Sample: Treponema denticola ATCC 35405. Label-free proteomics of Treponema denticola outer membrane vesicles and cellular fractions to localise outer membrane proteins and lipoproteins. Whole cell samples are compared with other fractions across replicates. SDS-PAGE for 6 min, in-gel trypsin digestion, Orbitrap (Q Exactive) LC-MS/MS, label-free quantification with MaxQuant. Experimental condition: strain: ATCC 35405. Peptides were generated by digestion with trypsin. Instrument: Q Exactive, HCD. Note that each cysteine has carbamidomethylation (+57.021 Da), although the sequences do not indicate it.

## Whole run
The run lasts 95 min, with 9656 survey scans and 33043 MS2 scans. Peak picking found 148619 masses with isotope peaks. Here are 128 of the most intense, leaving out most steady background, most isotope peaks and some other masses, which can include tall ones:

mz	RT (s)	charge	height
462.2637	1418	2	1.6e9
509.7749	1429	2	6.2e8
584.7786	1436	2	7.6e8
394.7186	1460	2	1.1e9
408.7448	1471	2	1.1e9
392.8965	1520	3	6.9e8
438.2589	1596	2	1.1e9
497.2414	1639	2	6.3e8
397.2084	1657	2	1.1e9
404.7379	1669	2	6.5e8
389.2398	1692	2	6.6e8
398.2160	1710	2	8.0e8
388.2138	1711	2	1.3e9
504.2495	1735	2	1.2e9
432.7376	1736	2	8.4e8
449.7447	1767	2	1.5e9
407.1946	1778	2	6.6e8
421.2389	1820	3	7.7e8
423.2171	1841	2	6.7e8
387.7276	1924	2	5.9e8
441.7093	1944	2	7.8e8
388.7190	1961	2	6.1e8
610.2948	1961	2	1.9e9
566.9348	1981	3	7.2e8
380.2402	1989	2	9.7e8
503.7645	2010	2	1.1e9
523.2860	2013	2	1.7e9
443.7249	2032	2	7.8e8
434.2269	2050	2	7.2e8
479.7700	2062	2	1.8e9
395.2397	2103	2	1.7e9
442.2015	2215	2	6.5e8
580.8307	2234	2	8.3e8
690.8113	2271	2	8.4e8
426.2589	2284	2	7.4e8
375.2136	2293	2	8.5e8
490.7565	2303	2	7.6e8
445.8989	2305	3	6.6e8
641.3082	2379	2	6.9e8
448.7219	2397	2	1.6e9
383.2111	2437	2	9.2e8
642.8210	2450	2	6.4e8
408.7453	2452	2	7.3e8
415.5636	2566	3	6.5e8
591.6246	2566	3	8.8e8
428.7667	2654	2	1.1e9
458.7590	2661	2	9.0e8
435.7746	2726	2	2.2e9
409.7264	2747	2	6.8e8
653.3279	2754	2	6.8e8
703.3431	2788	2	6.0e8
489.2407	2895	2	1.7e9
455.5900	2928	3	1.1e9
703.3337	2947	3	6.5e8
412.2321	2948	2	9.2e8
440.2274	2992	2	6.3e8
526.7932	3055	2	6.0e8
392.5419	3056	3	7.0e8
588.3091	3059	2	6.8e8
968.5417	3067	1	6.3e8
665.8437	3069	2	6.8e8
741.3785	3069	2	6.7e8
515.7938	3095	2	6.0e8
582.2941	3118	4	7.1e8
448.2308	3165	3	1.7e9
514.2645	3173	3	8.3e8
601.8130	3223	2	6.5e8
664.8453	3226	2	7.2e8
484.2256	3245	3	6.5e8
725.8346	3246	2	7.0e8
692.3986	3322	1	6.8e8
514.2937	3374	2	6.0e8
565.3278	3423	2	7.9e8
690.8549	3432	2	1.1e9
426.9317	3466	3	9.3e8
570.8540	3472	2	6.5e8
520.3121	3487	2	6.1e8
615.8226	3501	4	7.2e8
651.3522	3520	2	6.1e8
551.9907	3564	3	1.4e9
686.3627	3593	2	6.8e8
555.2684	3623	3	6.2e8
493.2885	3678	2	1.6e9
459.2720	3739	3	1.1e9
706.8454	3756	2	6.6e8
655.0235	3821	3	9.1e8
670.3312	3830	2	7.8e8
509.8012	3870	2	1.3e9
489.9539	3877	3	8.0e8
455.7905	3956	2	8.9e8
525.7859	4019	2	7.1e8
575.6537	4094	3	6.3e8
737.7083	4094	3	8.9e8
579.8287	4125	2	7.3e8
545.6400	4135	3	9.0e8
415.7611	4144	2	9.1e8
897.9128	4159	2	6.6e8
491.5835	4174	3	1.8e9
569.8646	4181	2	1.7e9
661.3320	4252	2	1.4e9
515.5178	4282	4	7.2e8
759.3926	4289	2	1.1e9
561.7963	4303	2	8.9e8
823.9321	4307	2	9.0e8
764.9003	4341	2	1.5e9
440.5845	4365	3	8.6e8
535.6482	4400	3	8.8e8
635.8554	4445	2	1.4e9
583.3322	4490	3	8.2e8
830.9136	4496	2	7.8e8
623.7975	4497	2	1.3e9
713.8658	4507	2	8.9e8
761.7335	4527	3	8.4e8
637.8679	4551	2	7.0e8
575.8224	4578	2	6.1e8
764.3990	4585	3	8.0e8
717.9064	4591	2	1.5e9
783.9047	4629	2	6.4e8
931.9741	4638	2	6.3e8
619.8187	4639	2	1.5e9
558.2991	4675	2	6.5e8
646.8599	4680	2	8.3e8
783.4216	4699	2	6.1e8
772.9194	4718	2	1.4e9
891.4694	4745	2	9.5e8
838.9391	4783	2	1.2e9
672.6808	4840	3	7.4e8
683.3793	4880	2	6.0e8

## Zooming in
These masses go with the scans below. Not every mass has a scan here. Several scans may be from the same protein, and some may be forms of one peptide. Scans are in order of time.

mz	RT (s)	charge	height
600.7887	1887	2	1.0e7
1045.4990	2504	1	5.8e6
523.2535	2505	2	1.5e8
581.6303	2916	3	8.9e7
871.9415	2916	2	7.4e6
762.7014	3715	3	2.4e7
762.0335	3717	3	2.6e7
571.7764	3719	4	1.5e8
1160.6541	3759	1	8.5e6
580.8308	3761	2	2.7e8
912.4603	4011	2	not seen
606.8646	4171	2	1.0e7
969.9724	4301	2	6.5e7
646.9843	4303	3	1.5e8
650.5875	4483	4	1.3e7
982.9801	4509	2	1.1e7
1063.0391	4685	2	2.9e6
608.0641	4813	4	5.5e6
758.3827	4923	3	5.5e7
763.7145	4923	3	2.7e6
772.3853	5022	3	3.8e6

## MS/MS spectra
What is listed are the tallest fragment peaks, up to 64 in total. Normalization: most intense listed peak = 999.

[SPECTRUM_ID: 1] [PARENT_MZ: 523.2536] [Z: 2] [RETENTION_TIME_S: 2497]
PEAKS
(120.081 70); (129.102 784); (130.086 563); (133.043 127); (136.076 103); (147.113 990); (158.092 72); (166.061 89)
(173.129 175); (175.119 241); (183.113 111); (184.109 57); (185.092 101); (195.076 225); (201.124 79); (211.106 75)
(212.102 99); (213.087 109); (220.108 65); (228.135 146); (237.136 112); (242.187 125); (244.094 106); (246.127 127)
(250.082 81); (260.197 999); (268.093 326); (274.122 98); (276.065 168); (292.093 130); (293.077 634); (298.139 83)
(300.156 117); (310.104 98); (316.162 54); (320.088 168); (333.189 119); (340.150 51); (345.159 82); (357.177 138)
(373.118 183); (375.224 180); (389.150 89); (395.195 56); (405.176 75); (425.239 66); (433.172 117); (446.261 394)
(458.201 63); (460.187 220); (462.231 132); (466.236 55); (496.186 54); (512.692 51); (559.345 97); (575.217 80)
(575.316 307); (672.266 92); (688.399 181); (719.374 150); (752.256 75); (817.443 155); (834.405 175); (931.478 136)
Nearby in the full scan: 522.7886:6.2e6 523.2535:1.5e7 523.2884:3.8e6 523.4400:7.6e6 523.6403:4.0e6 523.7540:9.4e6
First choice: NPDCLADIK [very high]
Protein: Lipoprotein, putative (TDE_1072, Q73NT0)
Assigned peaks: {"y1-18": 129.102, "y1-17": 130.086, "C(cam) immonium": 133.043, "y1": 147.113, "a2": 184.109, "b2-17": 195.076, "b2": 212.102, "y2-18": 242.187, "y2": 260.197, "int LAD": 300.156, "b3-17": 310.104, "int CLA": 345.159, "int PDC": 373.118, "y3": 375.224, "int DCL": 389.150, "y4": 446.261, "int DCLA": 460.187, "y8(2+)": 466.236, "y5": 559.345, "int PDCLAD": 672.266, "y6": 719.374, "y7": 834.405}
Probable co-eluting peptide: INEIIESAR, charge 2, m/z 522.79; its peaks: y1 175.119, b2 228.135, y3 333.189, b3 357.177, y4 462.231, y5 575.316, y6 688.399, y7 817.443

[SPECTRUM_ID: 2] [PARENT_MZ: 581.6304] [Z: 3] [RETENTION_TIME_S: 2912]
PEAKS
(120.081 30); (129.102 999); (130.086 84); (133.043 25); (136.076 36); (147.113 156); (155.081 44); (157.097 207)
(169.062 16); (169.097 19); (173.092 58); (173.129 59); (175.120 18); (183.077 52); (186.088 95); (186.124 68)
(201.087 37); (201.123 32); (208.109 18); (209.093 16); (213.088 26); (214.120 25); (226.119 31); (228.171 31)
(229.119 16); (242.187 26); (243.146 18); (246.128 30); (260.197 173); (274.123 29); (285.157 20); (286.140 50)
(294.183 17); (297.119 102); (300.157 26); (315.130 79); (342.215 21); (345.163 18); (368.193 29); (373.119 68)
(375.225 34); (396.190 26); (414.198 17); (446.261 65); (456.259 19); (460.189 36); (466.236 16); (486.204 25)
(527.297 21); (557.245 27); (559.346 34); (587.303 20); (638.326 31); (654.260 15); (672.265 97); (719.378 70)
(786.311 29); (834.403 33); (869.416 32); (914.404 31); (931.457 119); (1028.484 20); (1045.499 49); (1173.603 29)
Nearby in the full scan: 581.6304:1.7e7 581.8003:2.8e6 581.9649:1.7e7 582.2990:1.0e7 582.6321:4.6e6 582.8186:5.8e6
Relative to scan 1, the neutral mass is about 697.38 Da heavier. The peaks in common include scan 1's y1, y2, y3, y4, y5, y6, y7 and y8(2+).
First choice: GVEANVKNPDCLADIK [very high]
Protein: Lipoprotein, putative (TDE_1072, Q73NT0)
Assigned peaks: {"a2": 129.102, "y1-17": 130.086, "C(cam) immonium": 133.043, "y1": 147.113, "b2": 157.097, "int EA-28": 173.092, "int EA-18": 183.077, "int AN": 186.088, "int NV-28": 186.124, "int EA": 201.087, "int VE-28": 201.123, "int PD": 213.088, "int NV": 214.120, "int VK": 228.171, "int VE": 229.119, "y2-18": 242.187, "int KN": 243.146, "int CL-28": 246.128, "y2": 260.197, "int CL": 274.123, "int ANV": 285.157, "b3": 286.140, "int EAN-18": 297.119, "int VEA": 300.157, "int EAN": 315.130, "int NVK": 342.215, "int CLA": 345.163, "int PDC": 373.119, "y3": 375.225, "int VEAN": 414.198, "y4": 446.261, "int NVKN": 456.259, "int DCLA": 460.189, "y8(2+)": 466.236, "int PDCL": 486.204, "y5": 559.346, "y10(2+)": 587.303, "int PDCLAD": 672.265, "y6": 719.378, "y7": 834.403, "y8": 931.457, "y9": 1045.499, "y10": 1173.603}

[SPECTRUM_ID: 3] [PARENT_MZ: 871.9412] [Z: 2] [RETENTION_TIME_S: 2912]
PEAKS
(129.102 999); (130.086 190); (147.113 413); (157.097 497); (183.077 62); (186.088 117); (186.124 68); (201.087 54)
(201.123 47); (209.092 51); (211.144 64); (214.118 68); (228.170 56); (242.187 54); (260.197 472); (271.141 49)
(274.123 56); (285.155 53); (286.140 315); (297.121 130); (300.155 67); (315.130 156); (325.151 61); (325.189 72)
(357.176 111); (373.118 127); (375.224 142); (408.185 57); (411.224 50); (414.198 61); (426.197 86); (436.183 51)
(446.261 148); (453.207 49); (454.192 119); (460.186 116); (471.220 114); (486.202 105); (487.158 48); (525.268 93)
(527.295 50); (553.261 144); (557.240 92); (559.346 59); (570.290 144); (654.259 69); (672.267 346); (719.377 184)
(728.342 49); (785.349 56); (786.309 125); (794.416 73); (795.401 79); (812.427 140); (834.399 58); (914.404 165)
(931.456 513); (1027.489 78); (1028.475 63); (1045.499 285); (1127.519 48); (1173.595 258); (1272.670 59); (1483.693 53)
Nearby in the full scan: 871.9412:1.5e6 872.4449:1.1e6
Same neutral mass as scan 2, at another charge and at about the same time. Shared peaks include scan 2's y3, y4, y5, y6, y7, y8, y9 and y10.
First choice: GVEANVKNPDCLADIK [very high]
Protein: Lipoprotein, putative (TDE_1072, Q73NT0)
Assigned peaks: {"a2": 129.102, "y1-17": 130.086, "y1": 147.113, "b2": 157.097, "int EA-18": 183.077, "int AN": 186.088, "int NV-28": 186.124, "int EA": 201.087, "int NV": 214.118, "int VK": 228.170, "y2-18": 242.187, "y2": 260.197, "int CL": 274.123, "int ANV": 285.155, "b3": 286.140, "int EAN-18": 297.121, "int VEA": 300.155, "int EAN": 315.130, "b4": 357.176, "int PDC": 373.118, "y3": 375.224, "int VEAN": 414.198, "y4": 446.261, "b5-18": 453.207, "b5-17": 454.192, "int DCLA": 460.186, "b5": 471.220, "int PDCL": 486.202, "int NPDC": 487.158, "b6-17": 553.261, "int PDCLA": 557.240, "y5": 559.346, "b6": 570.290, "int PDCLAD": 672.267, "y6": 719.377, "b8-18": 794.416, "b8-17": 795.401, "b8": 812.427, "y7": 834.399, "y8": 931.456, "y9-18": 1027.489, "y9-17": 1028.475, "y9": 1045.499, "y10": 1173.595, "y11": 1272.670, "b14": 1483.693}

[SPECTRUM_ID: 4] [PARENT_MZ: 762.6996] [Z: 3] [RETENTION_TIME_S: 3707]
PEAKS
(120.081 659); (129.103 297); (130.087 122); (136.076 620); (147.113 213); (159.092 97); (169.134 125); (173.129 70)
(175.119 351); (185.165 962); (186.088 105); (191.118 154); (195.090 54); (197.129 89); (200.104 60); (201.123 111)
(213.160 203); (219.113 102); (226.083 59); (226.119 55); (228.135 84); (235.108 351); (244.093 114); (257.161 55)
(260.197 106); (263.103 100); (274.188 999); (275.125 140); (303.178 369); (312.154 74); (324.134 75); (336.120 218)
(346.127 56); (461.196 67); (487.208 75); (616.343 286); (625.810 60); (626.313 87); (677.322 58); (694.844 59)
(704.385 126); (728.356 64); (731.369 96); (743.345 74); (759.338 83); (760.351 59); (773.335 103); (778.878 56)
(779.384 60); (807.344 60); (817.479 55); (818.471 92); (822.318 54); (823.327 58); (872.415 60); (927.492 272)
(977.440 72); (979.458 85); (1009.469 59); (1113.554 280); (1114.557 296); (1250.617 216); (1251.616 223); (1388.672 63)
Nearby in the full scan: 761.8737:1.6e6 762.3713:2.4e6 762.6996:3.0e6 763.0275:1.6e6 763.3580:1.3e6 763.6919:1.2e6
First choice: LVDGYYWHHGEPVDLNDVR picked at isotope +2 [high]
Protein: Lipoprotein, putative (TDE_1072, Q73NT0)
Assigned peaks: {"Y immonium": 136.076, "W immonium": 159.092, "int PV-28": 169.134, "y1": 175.119, "a2": 185.165, "int PV": 197.129, "b2": 213.160, "int LN": 228.135, "y2-17": 257.161, "y2": 274.188, "int HH": 275.125, "int PVD": 312.154, "int DGY": 336.120, "int YWH": 487.208, "y5": 616.343, "y11(2+)": 625.810, "y11(2+) M+1": 626.313, "y6": 731.369, "y8": 927.492, "y10": 1113.554, "y10 M+1": 1114.557, "y11": 1250.617, "y11 M+1": 1251.616}

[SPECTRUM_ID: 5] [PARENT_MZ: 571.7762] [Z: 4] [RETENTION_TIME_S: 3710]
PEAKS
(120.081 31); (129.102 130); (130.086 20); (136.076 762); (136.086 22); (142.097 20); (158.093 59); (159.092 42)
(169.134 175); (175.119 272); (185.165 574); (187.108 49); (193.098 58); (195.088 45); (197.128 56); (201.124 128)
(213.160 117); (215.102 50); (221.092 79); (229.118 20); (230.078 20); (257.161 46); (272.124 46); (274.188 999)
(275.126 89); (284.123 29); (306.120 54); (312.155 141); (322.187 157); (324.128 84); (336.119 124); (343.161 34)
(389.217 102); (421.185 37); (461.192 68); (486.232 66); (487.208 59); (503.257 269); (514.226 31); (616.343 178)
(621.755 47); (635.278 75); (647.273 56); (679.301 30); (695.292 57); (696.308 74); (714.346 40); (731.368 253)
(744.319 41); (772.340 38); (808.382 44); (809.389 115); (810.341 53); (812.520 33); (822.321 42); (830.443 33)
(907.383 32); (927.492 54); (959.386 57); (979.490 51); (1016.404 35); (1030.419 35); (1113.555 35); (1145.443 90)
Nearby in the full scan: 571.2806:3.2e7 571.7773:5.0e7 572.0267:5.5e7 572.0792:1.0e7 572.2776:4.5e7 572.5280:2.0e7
First choice: LVDGYYWHHGEPVDLNDVR [very high]
Protein: Lipoprotein, putative (TDE_1072, Q73NT0)
Assigned peaks: {"Y immonium": 136.076, "y1-17": 158.093, "W immonium": 159.092, "int PV-28": 169.134, "y1": 175.119, "a2": 185.165, "int VD-28": 187.108, "int GY-28": 193.098, "int HG": 195.088, "int PV": 197.128, "int DL-28": 201.124, "b2": 213.160, "int VD": 215.102, "int GY": 221.092, "int DL": 229.118, "int ND": 230.078, "y2-17": 257.161, "int VDG": 272.124, "y2": 274.188, "int HH": 275.126, "int GEP": 284.123, "int HGE-18": 306.120, "int PVD": 312.155, "int HGE": 324.128, "int DGY": 336.119, "int DLN": 343.161, "y3": 389.217, "int HGEP": 421.185, "int HHGE": 461.192, "y4-17": 486.232, "int YWH": 487.208, "y4": 503.257, "y5": 616.343, "b11(2+)": 679.301, "y6-17": 714.346, "y6": 731.368, "y7": 830.443, "y8": 927.492, "y10": 1113.555}

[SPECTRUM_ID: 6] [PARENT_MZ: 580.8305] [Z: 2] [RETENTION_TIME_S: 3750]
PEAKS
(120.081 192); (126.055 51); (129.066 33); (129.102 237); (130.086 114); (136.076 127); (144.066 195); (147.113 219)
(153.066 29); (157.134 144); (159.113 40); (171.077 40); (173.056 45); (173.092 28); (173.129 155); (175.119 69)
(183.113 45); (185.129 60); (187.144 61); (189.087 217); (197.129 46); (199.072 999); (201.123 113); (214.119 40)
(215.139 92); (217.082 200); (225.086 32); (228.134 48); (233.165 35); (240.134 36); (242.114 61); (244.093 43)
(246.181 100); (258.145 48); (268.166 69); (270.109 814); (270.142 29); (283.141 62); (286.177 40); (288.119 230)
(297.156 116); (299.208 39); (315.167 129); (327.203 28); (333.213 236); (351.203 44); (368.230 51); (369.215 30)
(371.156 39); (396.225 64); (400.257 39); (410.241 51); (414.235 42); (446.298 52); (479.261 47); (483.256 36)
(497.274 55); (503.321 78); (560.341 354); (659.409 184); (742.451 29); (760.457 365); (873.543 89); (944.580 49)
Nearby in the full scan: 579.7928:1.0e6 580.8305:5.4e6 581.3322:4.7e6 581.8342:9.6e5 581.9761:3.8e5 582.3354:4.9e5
First choice: DTAITVGGLSVK [very high]
Protein: Lipoprotein, putative (TDE_1072, Q73NT0)
Assigned peaks: {"y1-18": 129.102, "y1-17": 130.086, "y1": 147.113, "int AI-28": 157.134, "int TA": 173.092, "int TV-28": 173.129, "int TV-18": 183.113, "int AI": 185.129, "int IT-28": 187.144, "a2": 189.087, "int IT-18": 197.129, "b2-18": 199.072, "int TV": 201.123, "int VGG": 214.119, "int IT": 215.139, "b2": 217.082, "int GGL": 228.134, "int TVG-18": 240.134, "y2": 246.181, "int TVG": 258.145, "int TAI-18": 268.166, "b3-18": 270.109, "int TAI": 286.177, "b3": 288.119, "int TVGG": 315.167, "int VGGL": 327.203, "y3": 333.213, "y4": 446.298, "y5": 503.321, "y6": 560.341, "y7": 659.409, "y8-18": 742.451, "y8": 760.457, "y9": 873.543, "y10": 944.580}

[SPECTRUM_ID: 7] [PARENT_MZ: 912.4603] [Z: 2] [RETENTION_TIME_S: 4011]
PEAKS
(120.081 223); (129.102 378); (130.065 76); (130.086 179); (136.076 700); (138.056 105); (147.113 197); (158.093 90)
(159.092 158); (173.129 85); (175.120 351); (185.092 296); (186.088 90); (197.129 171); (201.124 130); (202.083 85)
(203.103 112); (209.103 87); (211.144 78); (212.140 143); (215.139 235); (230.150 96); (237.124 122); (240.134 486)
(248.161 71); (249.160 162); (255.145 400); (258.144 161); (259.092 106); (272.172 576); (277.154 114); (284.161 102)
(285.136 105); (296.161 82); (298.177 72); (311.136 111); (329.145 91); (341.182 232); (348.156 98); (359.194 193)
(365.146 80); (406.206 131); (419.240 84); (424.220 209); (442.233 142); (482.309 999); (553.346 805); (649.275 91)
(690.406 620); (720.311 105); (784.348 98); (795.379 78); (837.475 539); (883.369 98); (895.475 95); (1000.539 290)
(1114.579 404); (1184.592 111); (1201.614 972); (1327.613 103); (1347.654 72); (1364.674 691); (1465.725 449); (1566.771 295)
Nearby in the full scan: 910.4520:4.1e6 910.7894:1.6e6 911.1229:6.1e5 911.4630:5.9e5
First choice: GSITTYSNYFHAPIPR [very high]
Protein: Lipoprotein, putative (TDE_1072, Q73NT0)
Assigned peaks: {"F immonium": 120.081, "Y immonium": 136.076, "y1-17": 158.093, "int SI-28": 173.129, "y1": 175.120, "int TT-18": 185.092, "int IT-18": 197.129, "int SI": 201.124, "int SN": 202.083, "int TT": 203.103, "int HA": 209.103, "int PI": 211.144, "int IT": 215.139, "a3": 230.150, "b3-18": 240.134, "y2-17": 255.145, "b3": 258.144, "y2": 272.172, "int FH": 285.136, "b4-18": 341.182, "b4": 359.194, "int YSN": 365.146, "int HAPI": 419.240, "b5-18": 442.233, "y4": 482.309, "y5": 553.346, "y6": 690.406, "y7": 837.475, "y8": 1000.539, "y9": 1114.579, "y10-17": 1184.592, "y10": 1201.614, "y11-17": 1347.654, "y11": 1364.674, "y12": 1465.725, "y13": 1566.771}

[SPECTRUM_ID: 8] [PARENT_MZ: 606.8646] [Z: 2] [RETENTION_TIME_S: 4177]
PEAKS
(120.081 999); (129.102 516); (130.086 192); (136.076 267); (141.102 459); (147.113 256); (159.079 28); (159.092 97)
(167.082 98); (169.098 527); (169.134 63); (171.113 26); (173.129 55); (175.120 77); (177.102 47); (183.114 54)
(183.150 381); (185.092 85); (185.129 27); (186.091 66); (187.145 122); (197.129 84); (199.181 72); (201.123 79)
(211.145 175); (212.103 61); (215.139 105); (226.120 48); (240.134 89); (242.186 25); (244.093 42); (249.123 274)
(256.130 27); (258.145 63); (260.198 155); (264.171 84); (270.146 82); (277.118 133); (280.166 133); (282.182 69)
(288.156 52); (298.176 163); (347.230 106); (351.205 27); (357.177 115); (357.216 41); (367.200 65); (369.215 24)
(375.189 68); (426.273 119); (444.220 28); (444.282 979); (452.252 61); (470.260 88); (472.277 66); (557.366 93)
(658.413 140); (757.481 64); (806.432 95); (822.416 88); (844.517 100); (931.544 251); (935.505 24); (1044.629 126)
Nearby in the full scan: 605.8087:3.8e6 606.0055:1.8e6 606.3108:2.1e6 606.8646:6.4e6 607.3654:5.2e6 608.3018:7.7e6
First choice: APLSSVTLPSLK [very high]
Protein: Lipoprotein, putative (TDE_1072, Q73NT0)
Assigned peaks: {"y1-18": 129.102, "y1-17": 130.086, "a2": 141.102, "y1": 147.113, "int PS-18": 167.082, "b2": 169.098, "int LS-28": 173.129, "int LS-18": 183.114, "int PL-28": 183.150, "int PS": 185.092, "int TL-28": 187.145, "int TL-18": 197.129, "int LS": 201.123, "int PL": 211.145, "int TL": 215.139, "y2-18": 242.186, "y2": 260.198, "b3-18": 264.171, "int LSS-18": 270.146, "int PLS-18": 280.166, "b3": 282.182, "int LSS": 288.156, "int PLS": 298.176, "y3": 347.230, "b4-18": 351.205, "b4": 369.215, "int SSVT": 375.189, "y4-18": 426.273, "y4": 444.282, "y5": 557.366, "y6": 658.413, "y7": 757.481, "y8": 844.517, "y9": 931.544, "y10": 1044.629}

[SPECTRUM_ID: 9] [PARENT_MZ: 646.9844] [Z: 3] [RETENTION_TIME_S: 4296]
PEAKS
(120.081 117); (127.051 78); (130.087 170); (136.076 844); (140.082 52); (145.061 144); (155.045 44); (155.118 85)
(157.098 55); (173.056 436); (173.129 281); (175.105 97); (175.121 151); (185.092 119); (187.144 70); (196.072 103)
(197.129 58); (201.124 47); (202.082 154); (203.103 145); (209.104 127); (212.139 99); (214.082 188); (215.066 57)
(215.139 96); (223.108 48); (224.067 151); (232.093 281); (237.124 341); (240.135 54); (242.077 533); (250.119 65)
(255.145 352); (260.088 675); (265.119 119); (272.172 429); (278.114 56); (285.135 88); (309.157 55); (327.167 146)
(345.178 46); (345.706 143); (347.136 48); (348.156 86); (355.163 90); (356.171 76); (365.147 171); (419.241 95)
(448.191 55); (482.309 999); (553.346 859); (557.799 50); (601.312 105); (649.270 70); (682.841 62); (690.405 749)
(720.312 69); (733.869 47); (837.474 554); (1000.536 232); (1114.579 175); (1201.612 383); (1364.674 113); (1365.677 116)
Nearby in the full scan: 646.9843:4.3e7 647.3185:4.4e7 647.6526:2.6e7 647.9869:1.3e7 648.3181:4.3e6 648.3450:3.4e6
Compared with scan 7, this peptide measures about 115.03 Da heavier. Shared peaks include scan 7's y4, y5, y6, y7, y8, y9, y10 and y11.
First choice: DGSITTYSNYFHAPIPR [very high]
Protein: Lipoprotein, putative (TDE_1072, Q73NT0)
Assigned peaks: {"F immonium": 120.081, "Y immonium": 136.076, "a2": 145.061, "b2-18": 155.045, "b2": 173.056, "int SI-28": 173.129, "y1": 175.121, "int TT-18": 185.092, "int IT-28": 187.144, "int IT-18": 197.129, "int SI": 201.124, "int SN": 202.082, "int TT": 203.103, "int HA": 209.104, "int IT": 215.139, "a3": 232.093, "int TY-28": 237.124, "b3-18": 242.077, "int NY-28": 250.119, "y2-17": 255.145, "b3": 260.088, "int TY": 265.119, "y2": 272.172, "int NY": 278.114, "int FH": 285.135, "y6(2+)": 345.706, "int YSN-18": 347.136, "b4-18": 355.163, "int FHA": 356.171, "int YSN": 365.147, "y7(2+)": 419.241, "y4": 482.309, "y5": 553.346, "y9(2+)": 557.799, "y10(2+)": 601.312, "y11(2+)": 682.841, "y6": 690.405, "y7": 837.474, "y8": 1000.536, "y9": 1114.579, "y10": 1201.612, "y11": 1364.674, "y11 M+1": 1365.677}

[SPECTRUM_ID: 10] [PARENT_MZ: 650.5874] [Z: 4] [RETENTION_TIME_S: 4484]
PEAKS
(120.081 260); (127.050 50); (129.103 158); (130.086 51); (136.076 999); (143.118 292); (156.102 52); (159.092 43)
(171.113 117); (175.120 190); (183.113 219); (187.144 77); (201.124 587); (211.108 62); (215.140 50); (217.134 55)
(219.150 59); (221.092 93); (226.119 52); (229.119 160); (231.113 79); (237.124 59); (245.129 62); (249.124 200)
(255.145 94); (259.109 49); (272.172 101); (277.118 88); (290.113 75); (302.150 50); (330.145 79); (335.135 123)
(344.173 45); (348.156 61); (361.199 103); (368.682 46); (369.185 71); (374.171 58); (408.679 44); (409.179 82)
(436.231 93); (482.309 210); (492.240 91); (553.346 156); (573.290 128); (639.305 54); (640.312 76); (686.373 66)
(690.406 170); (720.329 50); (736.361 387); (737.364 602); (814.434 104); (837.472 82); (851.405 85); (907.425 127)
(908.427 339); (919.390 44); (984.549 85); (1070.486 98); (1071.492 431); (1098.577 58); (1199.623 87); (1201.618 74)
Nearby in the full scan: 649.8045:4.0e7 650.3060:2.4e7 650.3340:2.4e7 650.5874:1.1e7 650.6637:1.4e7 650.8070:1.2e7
First choice: GIVFNKDGSITTYSNYFHAPIPR picked at isotope +2 [high]
Protein: Lipoprotein, putative (TDE_1072, Q73NT0)
Assigned peaks: {"F immonium": 120.081, "Y immonium": 136.076, "a2": 143.118, "b2": 171.113, "y1": 175.120, "y2-17": 255.145, "y2": 272.172, "y4": 482.309, "y5": 553.346, "y6": 690.406, "y7": 837.472, "y10": 1201.618}

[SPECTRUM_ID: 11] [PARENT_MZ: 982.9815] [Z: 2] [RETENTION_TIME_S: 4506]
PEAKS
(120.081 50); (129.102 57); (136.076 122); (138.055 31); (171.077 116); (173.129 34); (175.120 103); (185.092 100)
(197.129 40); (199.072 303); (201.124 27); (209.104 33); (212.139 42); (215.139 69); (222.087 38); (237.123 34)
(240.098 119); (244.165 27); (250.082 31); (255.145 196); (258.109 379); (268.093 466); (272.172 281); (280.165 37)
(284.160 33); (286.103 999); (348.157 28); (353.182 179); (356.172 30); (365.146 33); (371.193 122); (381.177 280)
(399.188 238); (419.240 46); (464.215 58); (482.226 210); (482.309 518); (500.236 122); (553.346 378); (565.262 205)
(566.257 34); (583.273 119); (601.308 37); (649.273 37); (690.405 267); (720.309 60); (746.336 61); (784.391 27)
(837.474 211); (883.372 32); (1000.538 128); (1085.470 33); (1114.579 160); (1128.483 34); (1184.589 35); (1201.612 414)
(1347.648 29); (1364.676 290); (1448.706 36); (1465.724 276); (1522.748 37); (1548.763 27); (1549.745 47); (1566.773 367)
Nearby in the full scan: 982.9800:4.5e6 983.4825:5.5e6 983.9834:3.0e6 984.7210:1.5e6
Relative to scan 9, this peptide measures about 26.02 Da heavier. Shared peaks include that scan's y5, y6, y7, y8, y9, y10, y10(2+) and y11. Moved by the same mass: scan 9's b2 to 199.072, b3 to 286.103.
First choice: [Delta:H(2)C(2)]-DGSITTYSNYFHAPIPR [high]
Protein: Lipoprotein, putative (TDE_1072, Q73NT0)
Assigned peaks: {"F immonium": 120.081, "Y immonium": 136.076, "a2": 171.077, "int SI-28": 173.129, "y1": 175.120, "int IT-18": 197.129, "b2": 199.072, "int SI": 201.124, "int HA": 209.104, "int IT": 215.139, "y2-17": 255.145, "a3": 258.109, "b3-18": 268.093, "y2": 272.172, "b3": 286.103, "int FHA": 356.172, "int YSN": 365.146, "a4": 371.193, "b4-18": 381.177, "b4": 399.188, "int HAPI": 419.240, "b5-18": 482.226, "y4": 482.309, "b5": 500.236, "y5": 553.346, "b6-18": 583.273, "y10(2+)": 601.308, "y6": 690.405, "b7-18": 746.336, "y7": 837.474, "y8": 1000.538, "y9": 1114.579, "b10": 1128.483, "y10-17": 1184.589, "y10": 1201.612, "y11-17": 1347.648, "y11": 1364.676, "y12-17": 1448.706, "y12": 1465.724, "y13-18": 1548.763, "y13-17": 1549.745, "y13": 1566.773}

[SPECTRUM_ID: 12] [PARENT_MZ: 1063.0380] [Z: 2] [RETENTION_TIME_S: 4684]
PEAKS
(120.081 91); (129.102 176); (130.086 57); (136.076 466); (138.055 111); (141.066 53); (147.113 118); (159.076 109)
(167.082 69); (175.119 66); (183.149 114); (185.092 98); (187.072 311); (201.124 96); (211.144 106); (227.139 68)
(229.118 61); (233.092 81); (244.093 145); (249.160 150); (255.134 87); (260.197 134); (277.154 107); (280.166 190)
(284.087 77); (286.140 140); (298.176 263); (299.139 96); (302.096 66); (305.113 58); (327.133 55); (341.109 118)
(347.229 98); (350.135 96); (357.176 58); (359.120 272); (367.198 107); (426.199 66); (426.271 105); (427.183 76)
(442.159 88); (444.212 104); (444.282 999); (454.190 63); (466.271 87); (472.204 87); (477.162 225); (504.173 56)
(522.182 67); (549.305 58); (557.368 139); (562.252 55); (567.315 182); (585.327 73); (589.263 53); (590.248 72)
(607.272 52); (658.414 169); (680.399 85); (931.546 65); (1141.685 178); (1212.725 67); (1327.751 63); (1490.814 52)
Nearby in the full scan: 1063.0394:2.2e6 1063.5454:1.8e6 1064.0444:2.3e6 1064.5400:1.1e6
Compared with scan 8, the neutral mass is about 912.35 Da heavier. Shared peaks include scan 8's y1, y2, y3, y4, y5, y6 and y9.
First choice: GEGDLYYDAPLSSVTLPSLK [very high]
Protein: Lipoprotein, putative (TDE_1072, Q73NT0)
Assigned peaks: {"y1-18": 129.102, "y1-17": 130.086, "Y immonium": 136.076, "y1": 147.113, "a2": 159.076, "int PS-18": 167.082, "int PL-28": 183.149, "int PS": 185.092, "b2": 187.072, "int LS": 201.124, "int PL": 211.144, "int DL": 229.118, "b3": 244.093, "int LY-28": 249.160, "y2": 260.197, "int LY": 277.154, "int PLS-18": 280.166, "int EGD-18": 284.087, "int GDL": 286.140, "int PLS": 298.176, "int YY-28": 299.139, "int EGD": 302.096, "int YY": 327.133, "b4-18": 341.109, "y3": 347.229, "int YDA": 350.135, "b4": 359.120, "y4-18": 426.271, "int YYD": 442.159, "a5": 444.212, "y4": 444.282, "b5-18": 454.190, "b5": 472.204, "y5": 557.368, "int PLSSVT": 585.327, "y6": 658.414, "y9": 931.546, "y11": 1141.685, "y12": 1212.725, "y13": 1327.751, "y14": 1490.814}

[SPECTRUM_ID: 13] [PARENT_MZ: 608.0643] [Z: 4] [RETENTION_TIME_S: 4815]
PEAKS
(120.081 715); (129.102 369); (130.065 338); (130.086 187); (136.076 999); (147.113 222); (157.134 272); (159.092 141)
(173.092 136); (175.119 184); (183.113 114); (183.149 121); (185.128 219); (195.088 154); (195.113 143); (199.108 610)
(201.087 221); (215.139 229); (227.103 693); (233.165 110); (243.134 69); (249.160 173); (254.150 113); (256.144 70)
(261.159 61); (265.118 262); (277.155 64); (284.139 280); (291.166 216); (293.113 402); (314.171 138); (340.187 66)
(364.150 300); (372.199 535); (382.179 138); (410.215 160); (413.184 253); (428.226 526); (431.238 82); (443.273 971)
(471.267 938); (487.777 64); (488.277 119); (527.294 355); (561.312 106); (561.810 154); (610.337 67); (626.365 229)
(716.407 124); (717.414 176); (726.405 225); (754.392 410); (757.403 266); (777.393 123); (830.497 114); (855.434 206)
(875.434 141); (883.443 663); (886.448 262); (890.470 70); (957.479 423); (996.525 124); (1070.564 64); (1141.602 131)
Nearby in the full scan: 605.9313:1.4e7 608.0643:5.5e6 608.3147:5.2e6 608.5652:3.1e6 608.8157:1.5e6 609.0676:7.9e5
First choice: RTNVPWEIYEALAEMVVHGSK [very high]
Protein: Lipoprotein, putative (TDE_1072, Q73NT0)
Assigned peaks: {"y1-18": 129.102, "y1-17": 130.086, "Y immonium": 136.076, "y1": 147.113, "int AL-28": 157.134, "W immonium": 159.092, "int EA-28": 173.092, "int AL": 185.128, "int HG": 195.088, "int EA": 201.087, "int EI-28": 215.139, "int EI": 243.134, "int IY-28": 249.160, "int PW-28": 256.144, "int YE-28": 265.118, "int IY": 277.155, "int PW": 284.139, "y3": 291.166, "int YE": 293.113, "int EAL": 314.171, "int YEA": 364.150, "b3": 372.199, "y4-18": 410.215, "int PWE": 413.184, "y4": 428.226, "a4": 443.273, "b4": 471.267, "y5": 527.294, "y6": 626.365, "a6": 726.405, "b6": 754.392, "y7": 757.403, "b7": 883.443, "y8": 886.448, "y9": 957.479, "b8": 996.525, "y10": 1070.564, "y11": 1141.602}

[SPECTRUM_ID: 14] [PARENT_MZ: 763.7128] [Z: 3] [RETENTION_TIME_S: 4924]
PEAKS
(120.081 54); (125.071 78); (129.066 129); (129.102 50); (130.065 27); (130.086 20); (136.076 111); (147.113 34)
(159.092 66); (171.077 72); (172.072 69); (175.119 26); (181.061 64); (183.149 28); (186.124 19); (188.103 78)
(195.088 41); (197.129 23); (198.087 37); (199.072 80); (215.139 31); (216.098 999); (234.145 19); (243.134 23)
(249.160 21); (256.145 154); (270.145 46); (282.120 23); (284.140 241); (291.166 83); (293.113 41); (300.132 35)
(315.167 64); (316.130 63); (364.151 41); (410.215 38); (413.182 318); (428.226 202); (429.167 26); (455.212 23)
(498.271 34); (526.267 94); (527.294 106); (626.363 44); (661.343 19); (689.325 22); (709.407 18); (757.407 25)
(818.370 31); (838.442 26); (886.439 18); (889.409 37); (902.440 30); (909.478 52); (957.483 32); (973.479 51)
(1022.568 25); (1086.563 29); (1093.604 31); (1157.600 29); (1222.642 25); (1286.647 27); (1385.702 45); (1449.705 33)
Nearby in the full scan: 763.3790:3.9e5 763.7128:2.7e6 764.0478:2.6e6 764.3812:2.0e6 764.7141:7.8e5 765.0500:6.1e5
Compared with scan 13, the neutral mass is about 140.11 Da lighter. Shared peaks include scan 13's y1, y3, y4, y5 and y6.
First choice: TNVPWEIYEALAEM[Oxidation]VVHGSK [very high]
Protein: Lipoprotein, putative (TDE_1072, Q73NT0)
Assigned peaks: {"y1-18": 129.102, "y1-17": 130.086, "Y immonium": 136.076, "y1": 147.113, "W immonium": 159.092, "a2": 188.103, "int HG": 195.088, "int VP": 197.129, "b2-18": 198.087, "b2-17": 199.072, "int EI-28": 215.139, "b2": 216.098, "y2": 234.145, "int EI": 243.134, "int PW-28": 256.145, "int HGS": 282.120, "int PW": 284.140, "y3": 291.166, "int YE": 293.113, "b3": 315.167, "int WE": 316.130, "int YEA": 364.151, "y4-18": 410.215, "int PWE": 413.182, "y4": 428.226, "int PWEI": 526.267, "y5": 527.294, "y6": 626.363, "int PWEIYE": 818.370, "y8-64": 838.442, "y8": 902.440, "y9-64": 909.478, "y9": 973.479, "y10-64": 1022.568, "y10": 1086.563, "y11-64": 1093.604, "y11": 1157.600, "y12-64": 1222.642, "y12": 1286.647, "y13-64": 1385.702, "y13": 1449.705}

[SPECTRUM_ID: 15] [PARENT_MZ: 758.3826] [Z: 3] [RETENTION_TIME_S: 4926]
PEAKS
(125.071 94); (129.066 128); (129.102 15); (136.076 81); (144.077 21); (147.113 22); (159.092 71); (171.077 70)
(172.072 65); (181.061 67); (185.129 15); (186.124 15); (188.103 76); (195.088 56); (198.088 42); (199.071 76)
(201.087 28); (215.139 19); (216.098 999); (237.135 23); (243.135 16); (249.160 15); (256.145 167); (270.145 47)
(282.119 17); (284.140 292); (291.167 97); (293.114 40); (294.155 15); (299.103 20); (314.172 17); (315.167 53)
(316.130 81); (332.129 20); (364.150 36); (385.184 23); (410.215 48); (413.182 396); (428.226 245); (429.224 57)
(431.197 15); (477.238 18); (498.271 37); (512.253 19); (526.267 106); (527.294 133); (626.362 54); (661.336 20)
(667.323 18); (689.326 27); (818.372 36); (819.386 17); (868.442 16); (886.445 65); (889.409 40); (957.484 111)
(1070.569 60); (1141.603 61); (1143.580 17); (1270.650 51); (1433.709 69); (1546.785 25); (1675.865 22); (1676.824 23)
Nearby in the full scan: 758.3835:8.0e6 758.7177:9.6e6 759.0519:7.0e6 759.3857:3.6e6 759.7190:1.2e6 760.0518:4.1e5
Compared with scan 14, the neutral mass is about 15.99 Da lighter. Recurring here: scan 14's b2, b3, y1, y3, y4, y5 and y6. Shifted by that mass: scan 14's y8 to 886.445, y9 to 957.484, y10 to 1070.569, y11 to 1141.603, y12 to 1270.650.
First choice: TNVPWEIYEALAEMVVHGSK [very high]
Protein: Lipoprotein, putative (TDE_1072, Q73NT0)
Assigned peaks: {"y1-18": 129.102, "Y immonium": 136.076, "y1": 147.113, "W immonium": 159.092, "int AL": 185.129, "a2": 188.103, "int HG": 195.088, "b2-18": 198.088, "b2-17": 199.071, "int EA": 201.087, "int EI-28": 215.139, "b2": 216.098, "int VH": 237.135, "int EI": 243.135, "int PW-28": 256.145, "int HGS": 282.119, "int PW": 284.140, "y3": 291.167, "int YE": 293.114, "int VHG": 294.155, "int EAL": 314.172, "b3": 315.167, "int WE": 316.130, "int AEM": 332.129, "int YEA": 364.150, "y4-18": 410.215, "int PWE": 413.182, "y4": 428.226, "int AEMV": 431.197, "int IYEA": 477.238, "int VPWE": 512.253, "int PWEI": 526.267, "y5": 527.294, "y6": 626.362, "int PWEIY": 689.326, "int PWEIYE": 818.372, "y8-18": 868.442, "y8": 886.445, "y9": 957.484, "y10": 1070.569, "y11": 1141.603, "y12": 1270.650, "y13": 1433.709, "y14": 1546.785}

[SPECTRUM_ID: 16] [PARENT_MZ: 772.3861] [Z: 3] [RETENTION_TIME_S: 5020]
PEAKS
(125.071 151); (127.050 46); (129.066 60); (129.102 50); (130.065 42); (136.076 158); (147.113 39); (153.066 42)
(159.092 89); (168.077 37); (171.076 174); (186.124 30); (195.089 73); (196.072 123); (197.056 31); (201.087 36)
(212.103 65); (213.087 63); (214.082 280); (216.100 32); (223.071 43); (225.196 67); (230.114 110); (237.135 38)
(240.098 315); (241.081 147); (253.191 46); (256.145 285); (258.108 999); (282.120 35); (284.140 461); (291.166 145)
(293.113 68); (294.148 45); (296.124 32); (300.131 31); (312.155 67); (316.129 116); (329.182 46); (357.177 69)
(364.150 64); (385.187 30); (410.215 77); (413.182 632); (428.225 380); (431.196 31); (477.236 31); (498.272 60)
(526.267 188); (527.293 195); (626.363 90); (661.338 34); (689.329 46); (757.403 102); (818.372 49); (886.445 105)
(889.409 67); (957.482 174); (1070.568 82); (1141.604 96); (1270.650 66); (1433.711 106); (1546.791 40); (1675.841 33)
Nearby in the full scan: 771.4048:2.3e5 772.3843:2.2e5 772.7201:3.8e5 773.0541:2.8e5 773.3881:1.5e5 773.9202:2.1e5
Compared with scan 15, the neutral mass is about 42.01 Da heavier. The peaks in common include that scan's y6, y8, y9, y10, y11, y12, y13 and y14. Moved by the same mass: scan 15's b2 to 258.108, b3 to 357.177.
First choice: [Acetyl]-TNVPWEIYEALAEMVVHGSK [moderate]
Protein: Lipoprotein, putative (TDE_1072, Q73NT0), if the peptide is right
Assigned peaks: {"y1-18": 129.102, "Y immonium": 136.076, "y1": 147.113, "W immonium": 159.092, "int HG": 195.089, "int EA": 201.087, "a2": 230.114, "int VH": 237.135, "b2-18": 240.098, "b2-17": 241.081, "int PW-28": 256.145, "b2": 258.108, "int HGS": 282.120, "int PW": 284.140, "y3": 291.166, "int YE": 293.113, "int WE": 316.129, "a3": 329.182, "b3": 357.177, "int YEA": 364.150, "y4-18": 410.215, "int PWE": 413.182, "y4": 428.225, "int AEMV": 431.196, "int IYEA": 477.236, "int PWEI": 526.267, "y5": 527.293, "y6": 626.363, "int PWEIY": 689.329, "y7": 757.403, "int PWEIYE": 818.372, "y8": 886.445, "y9": 957.482, "y10": 1070.568, "y11": 1141.604, "y12": 1270.650, "y13": 1433.711, "y14": 1546.791, "y15": 1675.841}

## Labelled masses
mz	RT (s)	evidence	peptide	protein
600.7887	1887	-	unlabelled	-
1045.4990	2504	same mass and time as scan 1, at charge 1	NPDCLADIK	Lipoprotein, putative (Q73NT0)
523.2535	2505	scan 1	NPDCLADIK	Lipoprotein, putative (Q73NT0)
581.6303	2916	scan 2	GVEANVKNPDCLADIK	Lipoprotein, putative (Q73NT0)
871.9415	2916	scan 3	GVEANVKNPDCLADIK	Lipoprotein, putative (Q73NT0)
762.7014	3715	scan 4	LVDGYYWHHGEPVDLNDVR picked at isotope +2	Lipoprotein, putative (Q73NT0)
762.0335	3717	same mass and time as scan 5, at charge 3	LVDGYYWHHGEPVDLNDVR	Lipoprotein, putative (Q73NT0)
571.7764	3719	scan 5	LVDGYYWHHGEPVDLNDVR	Lipoprotein, putative (Q73NT0)
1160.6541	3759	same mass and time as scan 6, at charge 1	DTAITVGGLSVK	Lipoprotein, putative (Q73NT0)
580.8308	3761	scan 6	DTAITVGGLSVK	Lipoprotein, putative (Q73NT0)
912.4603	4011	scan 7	GSITTYSNYFHAPIPR	Lipoprotein, putative (Q73NT0)
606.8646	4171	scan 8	APLSSVTLPSLK	Lipoprotein, putative (Q73NT0)
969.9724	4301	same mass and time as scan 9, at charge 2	DGSITTYSNYFHAPIPR	Lipoprotein, putative (Q73NT0)
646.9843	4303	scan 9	DGSITTYSNYFHAPIPR	Lipoprotein, putative (Q73NT0)
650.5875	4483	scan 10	GIVFNKDGSITTYSNYFHAPIPR picked at isotope +2	Lipoprotein, putative (Q73NT0)
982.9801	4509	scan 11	[Delta:H(2)C(2)]-DGSITTYSNYFHAPIPR	Lipoprotein, putative (Q73NT0)
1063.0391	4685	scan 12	GEGDLYYDAPLSSVTLPSLK	Lipoprotein, putative (Q73NT0)
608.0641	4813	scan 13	RTNVPWEIYEALAEMVVHGSK	Lipoprotein, putative (Q73NT0)
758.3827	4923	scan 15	TNVPWEIYEALAEMVVHGSK	Lipoprotein, putative (Q73NT0)
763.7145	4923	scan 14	TNVPWEIYEALAEM[Oxidation]VVHGSK	Lipoprotein, putative (Q73NT0)
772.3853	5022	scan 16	[Acetyl]-TNVPWEIYEALAEMVVHGSK (uncertain)	Lipoprotein, putative (Q73NT0), if the peptide is right

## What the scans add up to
- Scans 1, 2, 3, 4, 5, 6, 7, 8, 9, 10, 11, 12, 13, 14 and 15: 11 peptides of Lipoprotein, putative (TDE_1072, Q73NT0). These scans cover residues 533-551, 565-584, 588-622, 629-649 and 664-679 of its 871 residues. Scan 16 may belong here too.